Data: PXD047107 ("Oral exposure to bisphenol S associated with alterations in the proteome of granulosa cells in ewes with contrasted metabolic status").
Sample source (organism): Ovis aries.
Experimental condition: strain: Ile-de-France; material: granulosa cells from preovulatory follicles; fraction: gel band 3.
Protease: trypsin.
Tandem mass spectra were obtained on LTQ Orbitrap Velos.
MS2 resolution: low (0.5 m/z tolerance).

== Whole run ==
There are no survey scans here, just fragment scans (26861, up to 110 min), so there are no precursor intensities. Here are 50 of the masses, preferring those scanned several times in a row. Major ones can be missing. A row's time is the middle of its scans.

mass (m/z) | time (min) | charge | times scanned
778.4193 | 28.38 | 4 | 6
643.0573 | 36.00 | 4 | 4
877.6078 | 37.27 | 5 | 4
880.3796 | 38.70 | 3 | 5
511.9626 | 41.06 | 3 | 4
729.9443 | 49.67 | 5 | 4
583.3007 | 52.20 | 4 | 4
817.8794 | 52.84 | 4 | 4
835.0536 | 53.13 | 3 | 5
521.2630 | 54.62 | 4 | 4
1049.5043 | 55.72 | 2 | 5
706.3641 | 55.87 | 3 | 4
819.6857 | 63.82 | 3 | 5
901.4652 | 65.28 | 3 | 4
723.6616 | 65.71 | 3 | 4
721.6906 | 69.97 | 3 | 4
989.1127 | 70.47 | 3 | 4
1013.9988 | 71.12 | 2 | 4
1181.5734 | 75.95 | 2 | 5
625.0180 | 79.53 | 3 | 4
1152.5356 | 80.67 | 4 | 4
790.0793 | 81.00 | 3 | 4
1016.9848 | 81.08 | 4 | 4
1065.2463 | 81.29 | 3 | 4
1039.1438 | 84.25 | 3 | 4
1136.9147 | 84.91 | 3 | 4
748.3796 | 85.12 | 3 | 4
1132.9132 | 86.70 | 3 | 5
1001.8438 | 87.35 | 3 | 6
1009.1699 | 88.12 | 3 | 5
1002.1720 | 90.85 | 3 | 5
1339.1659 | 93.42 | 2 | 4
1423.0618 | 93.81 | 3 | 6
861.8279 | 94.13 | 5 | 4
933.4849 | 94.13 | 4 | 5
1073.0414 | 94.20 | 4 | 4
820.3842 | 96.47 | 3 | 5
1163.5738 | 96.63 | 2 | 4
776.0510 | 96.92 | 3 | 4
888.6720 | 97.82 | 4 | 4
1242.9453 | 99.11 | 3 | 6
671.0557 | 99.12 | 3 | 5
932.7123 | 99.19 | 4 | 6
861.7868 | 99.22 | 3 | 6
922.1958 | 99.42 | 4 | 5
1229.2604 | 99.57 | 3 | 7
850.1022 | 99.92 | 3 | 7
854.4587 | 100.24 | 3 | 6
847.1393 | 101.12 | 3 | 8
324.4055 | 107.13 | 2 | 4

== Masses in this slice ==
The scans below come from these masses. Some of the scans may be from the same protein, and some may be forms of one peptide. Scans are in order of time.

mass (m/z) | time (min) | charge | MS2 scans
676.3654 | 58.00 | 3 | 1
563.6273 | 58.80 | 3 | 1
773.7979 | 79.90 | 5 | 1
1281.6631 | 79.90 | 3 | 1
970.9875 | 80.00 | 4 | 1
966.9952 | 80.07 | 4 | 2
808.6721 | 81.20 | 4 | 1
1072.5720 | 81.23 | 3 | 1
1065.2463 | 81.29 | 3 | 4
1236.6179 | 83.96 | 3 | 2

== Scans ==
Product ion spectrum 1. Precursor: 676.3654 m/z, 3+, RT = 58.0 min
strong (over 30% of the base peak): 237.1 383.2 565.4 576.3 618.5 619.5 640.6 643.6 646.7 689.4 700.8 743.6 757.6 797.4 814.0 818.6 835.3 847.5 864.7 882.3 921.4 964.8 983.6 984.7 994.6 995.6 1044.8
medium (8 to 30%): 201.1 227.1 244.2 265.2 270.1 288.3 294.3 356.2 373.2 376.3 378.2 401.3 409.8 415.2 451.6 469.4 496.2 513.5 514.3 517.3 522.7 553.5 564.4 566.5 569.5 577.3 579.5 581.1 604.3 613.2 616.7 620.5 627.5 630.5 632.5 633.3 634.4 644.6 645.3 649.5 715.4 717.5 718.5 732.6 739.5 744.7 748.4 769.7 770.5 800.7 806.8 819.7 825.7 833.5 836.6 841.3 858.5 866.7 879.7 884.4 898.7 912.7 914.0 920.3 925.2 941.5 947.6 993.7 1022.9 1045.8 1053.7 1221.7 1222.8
Likeliest peptide: VSLDVNHFAPEELTVKTK
Confidence: confident, 99%
Ions assigned: 376.3 y_3 | 383.2 b_7(2+) | 415.2 b_4 | 514.3 b_5 | 576.3 y_5 | 577.3 y_5 iso1 | 643.6 y_17(3+) | 689.4 y_6 | 700.8 y_12(2+) | 757.6 y_13(2+) | 818.6 y_7 | 819.7 y_7 iso1 | 864.7 y_15(2+) | 921.4 y_16(2+) | 947.6 y_8 | 964.8 y_17(2+) | 983.6 b_9 | 984.7 b_9 iso1 | 1044.8 y_9 | 1045.8 y_9 iso1

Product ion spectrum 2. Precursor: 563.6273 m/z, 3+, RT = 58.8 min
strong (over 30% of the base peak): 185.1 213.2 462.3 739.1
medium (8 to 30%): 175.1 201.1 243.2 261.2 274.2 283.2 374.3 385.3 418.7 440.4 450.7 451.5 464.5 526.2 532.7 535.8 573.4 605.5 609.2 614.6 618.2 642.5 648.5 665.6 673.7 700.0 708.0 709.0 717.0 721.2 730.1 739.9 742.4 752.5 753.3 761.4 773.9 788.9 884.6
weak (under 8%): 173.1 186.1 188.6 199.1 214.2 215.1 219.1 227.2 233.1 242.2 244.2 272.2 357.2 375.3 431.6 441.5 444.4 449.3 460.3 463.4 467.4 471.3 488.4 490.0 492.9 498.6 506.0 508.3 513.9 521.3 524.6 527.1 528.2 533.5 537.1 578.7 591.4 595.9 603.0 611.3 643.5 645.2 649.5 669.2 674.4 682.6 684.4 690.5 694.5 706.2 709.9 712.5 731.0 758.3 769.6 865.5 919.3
Likeliest peptide: LVLEVAQHLGESTVR + a calcium ion in place of two protons (+37.947 Da) (site open)
Confidence: fairly confident, 90%
Ions assigned: 175.1 y_1 | 185.1 a_2 | 213.2 b_2 | 274.2 y_2 | 462.3 y_4 | 463.4 y_4 iso1 | 513.9 y_9(2+) | 521.3 b_9(2+) | 591.4 y_5 | 605.5 b_11-H2O(2+) | 614.6 b_11(2+) | 648.5 y_6 | 649.5 y_6 iso1 | 739.1 y_13(2+) | 761.4 y_7 | 788.9 y_14(2+)

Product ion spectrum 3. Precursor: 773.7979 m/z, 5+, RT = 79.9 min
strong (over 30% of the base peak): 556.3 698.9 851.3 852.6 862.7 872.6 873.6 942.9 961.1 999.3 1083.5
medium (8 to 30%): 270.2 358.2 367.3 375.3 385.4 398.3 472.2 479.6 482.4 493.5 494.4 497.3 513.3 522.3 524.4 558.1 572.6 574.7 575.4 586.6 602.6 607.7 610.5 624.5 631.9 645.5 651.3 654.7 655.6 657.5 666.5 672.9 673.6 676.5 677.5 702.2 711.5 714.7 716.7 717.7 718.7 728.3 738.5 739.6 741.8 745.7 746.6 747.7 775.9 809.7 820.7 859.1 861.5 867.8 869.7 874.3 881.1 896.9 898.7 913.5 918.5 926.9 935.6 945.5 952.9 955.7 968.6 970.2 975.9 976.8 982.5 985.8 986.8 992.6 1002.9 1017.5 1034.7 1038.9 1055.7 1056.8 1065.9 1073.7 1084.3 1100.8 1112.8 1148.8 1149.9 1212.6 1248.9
Likeliest peptide: KGSITSVQAIYVPADDLTDPAPATTFAHLDATTVLSR + a sodium ion in place of a proton (+21.982 Da) (site open)
Confidence: fairly confident, 90%
Ions assigned: 375.3 y_3 | 493.5 b_10(2+) | 673.6 b_7 | 676.5 y_6 | 747.7 y_7 | 851.3 y_16(2+) | 862.7 y_8 | 872.6 b_9 | 873.6 b_9 iso1 | 961.1 y_27(3+) | 985.8 b_10 | 986.8 b_10 iso1 | 999.3 b_19(2+) | 1083.5 b_21(2+) | 1112.8 y_10 | 1148.8 b_11 | 1149.9 b_11 iso1

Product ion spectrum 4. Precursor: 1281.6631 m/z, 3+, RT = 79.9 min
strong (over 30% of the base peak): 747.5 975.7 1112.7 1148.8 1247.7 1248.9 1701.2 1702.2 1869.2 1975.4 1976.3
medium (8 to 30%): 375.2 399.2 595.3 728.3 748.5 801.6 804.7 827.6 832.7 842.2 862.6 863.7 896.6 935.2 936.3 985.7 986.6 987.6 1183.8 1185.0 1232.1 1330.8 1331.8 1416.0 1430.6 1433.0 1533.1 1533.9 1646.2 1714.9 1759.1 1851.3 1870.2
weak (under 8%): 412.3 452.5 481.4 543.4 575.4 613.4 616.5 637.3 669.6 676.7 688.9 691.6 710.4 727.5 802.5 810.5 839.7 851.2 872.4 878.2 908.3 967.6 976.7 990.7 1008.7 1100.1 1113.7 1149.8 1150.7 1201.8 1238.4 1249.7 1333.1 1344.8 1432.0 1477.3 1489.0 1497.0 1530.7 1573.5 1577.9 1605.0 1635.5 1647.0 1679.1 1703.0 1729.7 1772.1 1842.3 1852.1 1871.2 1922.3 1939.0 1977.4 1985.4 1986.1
Relative to scan 3, the neutral mass is about 21.99 Da lighter. The peaks in common include that scan's b_10, b_11, y_3, y_6, y_7, y_8, y_10 and y_16(2+).
Likeliest peptide: KGSITSVQAIYVPADDLTDPAPATTFAHLDATTVLSR
Confidence: confident, 99%
Ions assigned: 375.2 y_3 | 575.4 y_5 | 676.7 y_6 | 747.5 y_7 | 748.5 y_7 iso1 | 801.6 b_8 | 802.5 b_8 iso1 | 851.2 y_16(2+) | 862.6 y_8 | 863.7 y_8 iso1 | 872.4 b_9 | 935.2 y_18(2+) | 967.6 b_10-H2O | 975.7 y_9 | 976.7 y_9 iso1 | 985.7 b_10 | 986.6 b_10 iso1 | 1112.7 y_10 | 1113.7 y_10 iso1 | 1148.8 b_11 | 1149.8 b_11 iso1 | 1183.8 y_11 | 1185.0 y_11 iso1 | 1247.7 b_12 | 1330.8 y_12 or b_26(2+) | 1344.8 b_13 | 1416.0 b_14 | 1432.0 y_13 | 1533.1 y_14 | 1533.9 y_14 iso1 | 1646.2 b_16 | 1647.0 b_16 iso1 | 1679.1 y_32(2+) | 1701.2 y_16 | 1702.2 y_16 iso1 | 1729.7 y_33(2+) | 1759.1 b_17 | 1772.1 y_17 | 1869.2 y_18 | 1870.2 y_18 iso1 | 1975.4 b_19 | 1976.3 b_19 iso1

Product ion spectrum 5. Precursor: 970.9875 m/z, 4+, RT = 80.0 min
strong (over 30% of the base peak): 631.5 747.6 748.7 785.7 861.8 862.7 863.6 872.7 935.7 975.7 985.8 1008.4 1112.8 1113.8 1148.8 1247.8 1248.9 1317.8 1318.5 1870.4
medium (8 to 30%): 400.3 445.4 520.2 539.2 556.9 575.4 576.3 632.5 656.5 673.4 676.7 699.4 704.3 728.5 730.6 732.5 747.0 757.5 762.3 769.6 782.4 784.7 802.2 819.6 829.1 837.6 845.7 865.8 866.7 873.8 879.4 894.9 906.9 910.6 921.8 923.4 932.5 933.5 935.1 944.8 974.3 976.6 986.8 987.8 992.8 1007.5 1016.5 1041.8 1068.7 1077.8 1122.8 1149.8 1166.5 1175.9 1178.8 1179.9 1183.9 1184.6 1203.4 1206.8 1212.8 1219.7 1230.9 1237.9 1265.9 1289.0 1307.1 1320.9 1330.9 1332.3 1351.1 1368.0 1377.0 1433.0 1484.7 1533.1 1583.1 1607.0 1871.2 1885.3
Against scan 4, the neutral mass is about 37.95 Da heavier. The peaks in common include scan 4's y_6, y_7, y_8, y_9, y_10, y_11, y_14 and y_18(2+).
Likeliest peptide: KGSITSVQAIYVPADDLTDPAPATTFAHLDATTVLSR, carrying a calcium ion in place of two protons (+37.947 Da) at an undetermined site
Confidence: fairly confident, 90%
Ions assigned: 676.7 y_6 | 730.6 y_7-NH3 | 747.6 y_7 | 748.7 y_7 iso1 | 784.7 y_22(3+) or b_8-NH3 | 862.7 y_8 | 863.6 y_8 iso1 | 872.7 b_9 | 873.8 b_9 iso1 | 921.8 b_18-H2O(2+) | 935.1 y_18(2+) | 975.7 y_9 | 976.6 y_9 iso1 | 985.8 b_10 | 986.8 b_10 iso1 | 1112.8 y_10 | 1113.8 y_10 iso1 | 1148.8 b_11 | 1149.8 b_11 iso1 | 1183.9 y_11 | 1247.8 b_12 | 1248.9 b_12 iso1 | 1317.8 y_25(2+) | 1330.9 y_12 | 1533.1 y_14

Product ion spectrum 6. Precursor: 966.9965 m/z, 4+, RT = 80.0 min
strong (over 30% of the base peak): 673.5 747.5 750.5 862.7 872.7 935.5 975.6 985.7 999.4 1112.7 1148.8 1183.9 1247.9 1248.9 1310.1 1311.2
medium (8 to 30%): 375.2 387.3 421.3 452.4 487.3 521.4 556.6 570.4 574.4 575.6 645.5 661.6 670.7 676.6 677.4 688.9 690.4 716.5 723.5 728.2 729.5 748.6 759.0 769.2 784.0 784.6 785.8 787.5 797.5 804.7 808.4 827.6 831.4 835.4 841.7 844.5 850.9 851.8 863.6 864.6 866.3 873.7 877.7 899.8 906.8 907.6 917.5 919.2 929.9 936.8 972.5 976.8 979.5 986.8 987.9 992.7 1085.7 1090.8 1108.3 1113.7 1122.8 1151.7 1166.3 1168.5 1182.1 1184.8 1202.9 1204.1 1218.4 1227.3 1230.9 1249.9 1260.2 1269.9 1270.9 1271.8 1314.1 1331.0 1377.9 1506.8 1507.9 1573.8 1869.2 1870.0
Same neutral mass as scan 3, in a different charge state and at about the same time. A modification may sit on another residue here, which would move the fragments between the two sites. The peaks in common include scan 3's b_10, b_11, b_19(2+), y_3, y_6, y_7, y_8 and y_10.
Likeliest peptide: KGSITSVQAIYVPADDLTDPAPATTFAHLDATTVLSR plus a sodium ion in place of a proton (+21.982 Da), site not determined
Confidence: fairly confident, 90%
Ions assigned: 375.2 y_3 | 487.3 b_5 | 574.4 b_6 | 575.6 y_5 | 673.5 b_7 | 676.6 y_6 | 729.5 y_7-H2O | 747.5 y_7 | 748.6 y_7 iso1 | 784.6 b_8-NH3 | 844.5 y_8-H2O or a_9 | 862.7 y_8 | 863.6 y_8 iso1 | 872.7 b_9 | 873.7 b_9 iso1 | 906.8 y_26(3+) | 975.6 y_9 | 976.8 y_9 iso1 | 985.7 b_10 | 986.8 b_10 iso1 | 992.7 y_19(2+) | 999.4 b_19(2+) | 1112.7 y_10 | 1113.7 y_10 iso1 | 1148.8 b_11 | 1168.5 y_22(2+) | 1183.9 y_11 | 1184.8 y_11 iso1 | 1230.9 b_12-NH3 | 1247.9 b_12 | 1248.9 b_12 iso1 | 1310.1 y_25(2+) | 1331.0 y_12 | 1869.2 y_18 or y_36(2+)

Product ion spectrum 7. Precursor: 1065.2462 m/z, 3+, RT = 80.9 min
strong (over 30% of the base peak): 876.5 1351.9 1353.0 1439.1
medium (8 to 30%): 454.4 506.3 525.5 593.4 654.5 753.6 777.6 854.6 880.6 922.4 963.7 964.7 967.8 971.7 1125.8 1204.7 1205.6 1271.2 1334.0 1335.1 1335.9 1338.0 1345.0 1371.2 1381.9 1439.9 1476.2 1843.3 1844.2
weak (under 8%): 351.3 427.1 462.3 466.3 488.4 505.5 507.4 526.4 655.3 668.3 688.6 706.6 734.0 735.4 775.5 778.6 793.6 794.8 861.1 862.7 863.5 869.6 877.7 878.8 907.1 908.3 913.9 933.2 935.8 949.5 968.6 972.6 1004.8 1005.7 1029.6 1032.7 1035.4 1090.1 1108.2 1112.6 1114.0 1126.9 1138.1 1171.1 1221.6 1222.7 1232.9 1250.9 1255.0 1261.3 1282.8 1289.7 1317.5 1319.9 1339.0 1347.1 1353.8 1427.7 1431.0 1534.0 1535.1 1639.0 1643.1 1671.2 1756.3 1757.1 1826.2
Likeliest peptide: KYTLPPGVDPTLVSSSLSPEGTLTVEAPLPK
Confidence: confident, 99%
Ions assigned: 454.4 y_4 | 488.4 b_4-H2O | 506.3 b_4 | 525.5 y_5 | 526.4 y_5 iso1 | 654.5 y_6 | 753.6 y_7 | 854.6 y_8 | 878.8 b_17(2+) | 907.1 y_18(2+) | 922.4 b_18(2+) | 967.8 y_9 | 968.6 y_9 iso1 | 971.7 b_9 | 972.6 b_9 iso1 | 1035.4 b_20(2+) | 1125.8 y_11 | 1126.9 y_11 iso1 | 1271.2 b_25(2+) | 1282.8 b_12 | 1334.0 y_13-H2O | 1345.0 y_27(2+) | 1351.9 y_13 | 1353.0 y_13 iso1 | 1371.2 b_27(2+) | 1381.9 b_13 | 1439.1 y_14 | 1439.9 y_14 iso1 | 1476.2 b_29(2+) | 1639.0 y_16 | 1643.1 b_16

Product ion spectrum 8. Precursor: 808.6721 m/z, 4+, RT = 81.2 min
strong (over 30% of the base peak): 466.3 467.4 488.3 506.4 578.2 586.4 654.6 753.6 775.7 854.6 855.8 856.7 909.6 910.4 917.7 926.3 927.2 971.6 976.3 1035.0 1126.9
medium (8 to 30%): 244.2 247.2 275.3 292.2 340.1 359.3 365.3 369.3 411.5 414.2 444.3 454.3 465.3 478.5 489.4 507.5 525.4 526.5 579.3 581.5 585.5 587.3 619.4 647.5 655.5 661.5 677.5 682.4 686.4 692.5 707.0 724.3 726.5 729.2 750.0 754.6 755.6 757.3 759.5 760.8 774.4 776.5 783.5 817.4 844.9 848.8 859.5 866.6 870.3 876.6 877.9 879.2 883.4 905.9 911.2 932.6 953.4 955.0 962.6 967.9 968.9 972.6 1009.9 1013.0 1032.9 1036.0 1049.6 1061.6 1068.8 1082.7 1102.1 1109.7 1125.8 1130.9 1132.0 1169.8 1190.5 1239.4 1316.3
Against scan 7, the neutral mass is about 37.94 Da heavier. Shared peaks include that scan's b_9, y_4, y_5, y_6, y_7, y_8, y_9 and y_11. Shifted by that mass, divided by the ion's charge: that scan's y_18(2+) to 926.3.
Likeliest peptide: KYTLPPGVDPTLVSSSLSPEGTLTVEAPLPK with a calcium ion in place of two protons (+37.947 Da); the site is not settled
Confidence: fairly confident, 90%
Ions assigned: 244.2 y_2 | 292.2 b_2 | 365.3 a_3 | 454.3 y_4 | 488.3 b_4-H2O | 489.4 b_4-H2O iso1 | 506.4 b_4 | 507.5 b_4 iso1 | 525.4 y_5 | 585.5 b_11(2+) or b_5-H2O | 654.6 y_6 | 655.5 y_6 iso1 | 753.6 y_7 | 754.6 y_7 iso1 | 854.6 y_8 | 926.3 y_18(2+) | 967.9 y_9 | 971.6 b_9 | 972.6 b_9 iso1 | 1068.8 y_10 or b_10 | 1082.7 y_21(2+) or b_21(2+) | 1125.8 y_11 | 1169.8 b_11

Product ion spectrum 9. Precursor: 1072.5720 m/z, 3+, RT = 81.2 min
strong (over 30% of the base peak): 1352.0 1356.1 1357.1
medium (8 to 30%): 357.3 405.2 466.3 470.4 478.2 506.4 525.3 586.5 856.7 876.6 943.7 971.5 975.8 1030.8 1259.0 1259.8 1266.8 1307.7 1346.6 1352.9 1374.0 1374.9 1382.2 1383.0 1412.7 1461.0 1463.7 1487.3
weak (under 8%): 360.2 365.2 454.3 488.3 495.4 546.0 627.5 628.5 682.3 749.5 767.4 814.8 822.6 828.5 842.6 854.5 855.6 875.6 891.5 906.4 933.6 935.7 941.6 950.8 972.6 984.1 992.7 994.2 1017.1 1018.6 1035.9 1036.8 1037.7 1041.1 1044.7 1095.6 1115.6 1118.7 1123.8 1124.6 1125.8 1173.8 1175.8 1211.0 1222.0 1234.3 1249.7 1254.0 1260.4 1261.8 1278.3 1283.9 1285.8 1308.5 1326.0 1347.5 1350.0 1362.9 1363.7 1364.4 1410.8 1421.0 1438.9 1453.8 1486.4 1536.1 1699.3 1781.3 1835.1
Against scan 7, the neutral mass is about 21.98 Da heavier. Shared peaks include scan 7's b_4, y_4, y_5, y_8, y_13 and y_14. Shifted by that mass, divided by the ion's charge: scan 7's b_27(2+) to 1382.2, y_27(2+) to 1356.1.
Likeliest peptide: KYTLPPGVDPTLVSSSLSPEGTLTVEAPLPK, carrying a sodium ion in place of a proton (+21.982 Da) at an undetermined site
Confidence: fairly confident, 90%
Ions assigned: 357.3 y_3 | 365.2 a_3 | 454.3 y_4 | 506.4 b_4 | 525.3 y_5 | 854.5 y_8 | 856.7 b_8 | 1259.0 y_25(2+) | 1307.7 y_26(2+) | 1346.6 b_26(2+) or y_27-H2O(2+) | 1352.0 y_13 | 1352.9 y_13 iso1 | 1356.1 y_27(2+) | 1382.2 b_27(2+) | 1412.7 y_28(2+) | 1438.9 y_14

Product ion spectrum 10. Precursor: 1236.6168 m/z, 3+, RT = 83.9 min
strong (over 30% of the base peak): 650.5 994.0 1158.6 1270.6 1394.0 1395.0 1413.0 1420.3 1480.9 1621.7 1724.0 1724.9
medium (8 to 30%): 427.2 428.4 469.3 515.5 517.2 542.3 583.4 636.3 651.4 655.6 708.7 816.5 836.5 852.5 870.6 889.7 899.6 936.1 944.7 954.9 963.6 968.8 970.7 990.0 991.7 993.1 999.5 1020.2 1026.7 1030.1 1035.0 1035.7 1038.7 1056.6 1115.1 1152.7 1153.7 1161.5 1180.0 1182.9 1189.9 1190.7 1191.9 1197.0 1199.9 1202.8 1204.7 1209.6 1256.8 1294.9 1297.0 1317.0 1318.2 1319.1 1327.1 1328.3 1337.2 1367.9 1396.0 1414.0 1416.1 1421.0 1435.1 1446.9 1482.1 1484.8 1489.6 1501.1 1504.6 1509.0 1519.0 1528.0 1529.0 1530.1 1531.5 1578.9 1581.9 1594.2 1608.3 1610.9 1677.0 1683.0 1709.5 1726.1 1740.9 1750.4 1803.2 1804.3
Likeliest peptide: LPEEWSQWLSHSGWPGYVRPLPAAAIEGPAYSR
Confidence: confident, 99%
Ions assigned: 650.5 y_6 | 651.4 y_6 iso1 | 655.6 b_5 | 870.6 b_7 | 944.7 y_18(2+) | 963.6 y_9 | 1038.7 b_8-H2O | 1056.6 b_8 | 1152.7 b_9-NH3 | 1202.8 y_12 | 1256.8 b_10 | 1270.6 y_24(2+) | 1327.1 y_25(2+) | 1394.0 b_11 | 1395.0 b_11 iso1 | 1413.0 y_14 | 1414.0 y_14 iso1 | 1480.9 b_12 | 1482.1 b_12 iso1 | 1724.0 b_14 or b_31(2+)

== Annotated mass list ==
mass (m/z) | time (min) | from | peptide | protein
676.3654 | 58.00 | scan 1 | VSLDVNHFAPEELTVKTK | Heat shock protein beta-1 (A0A6P7DEW2)
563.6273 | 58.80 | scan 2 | LVLEVAQHLGESTVR plus a calcium ion in place of two protons (+37.947 Da), site not determined | ATP synthase subunit beta (A0A836AL76)
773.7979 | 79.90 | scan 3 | KGSITSVQAIYVPADDLTDPAPATTFAHLDATTVLSR with a sodium ion in place of a proton (+21.982 Da); the site is not settled | ATP synthase subunit beta (A0A836AL76)
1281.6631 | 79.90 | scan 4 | KGSITSVQAIYVPADDLTDPAPATTFAHLDATTVLSR | ATP synthase subunit beta (A0A836AL76)
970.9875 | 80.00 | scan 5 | KGSITSVQAIYVPADDLTDPAPATTFAHLDATTVLSR with a calcium ion in place of two protons (+37.947 Da) (unlocalised) | ATP synthase subunit beta (A0A836AL76)
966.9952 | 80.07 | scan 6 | KGSITSVQAIYVPADDLTDPAPATTFAHLDATTVLSR with a sodium ion in place of a proton (+21.982 Da) (unlocalised) | ATP synthase subunit beta (A0A836AL76)
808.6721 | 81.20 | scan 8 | KYTLPPGVDPTLVSSSLSPEGTLTVEAPLPK with a calcium ion in place of two protons (+37.947 Da); the site is not settled | Heat shock protein beta-1 (A0A6P7DEW2)
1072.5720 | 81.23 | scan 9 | KYTLPPGVDPTLVSSSLSPEGTLTVEAPLPK with a sodium ion in place of a proton (+21.982 Da); the site is not settled | Heat shock protein beta-1 (A0A6P7DEW2)
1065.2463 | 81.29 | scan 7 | KYTLPPGVDPTLVSSSLSPEGTLTVEAPLPK | Heat shock protein beta-1 (A0A6P7DEW2)
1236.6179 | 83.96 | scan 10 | LPEEWSQWLSHSGWPGYVRPLPAAAIEGPAYSR | Heat shock protein beta-1 (A0A6P7DEW2)

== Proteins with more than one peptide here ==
- Scans 1, 7, 8, 9 and 10: 3 peptides of Heat shock protein beta-1 (JEQ12_012626, A0A6P7DEW2). These scans cover residues 39-71, 93-110 and 137-167 of its 201 residues.
- Scans 2, 3, 4, 5 and 6: 2 peptides of ATP synthase subunit beta (JEQ12_014590, A0A836AL76). These scans cover residues 108-122 and 364-400 of its 541 residues.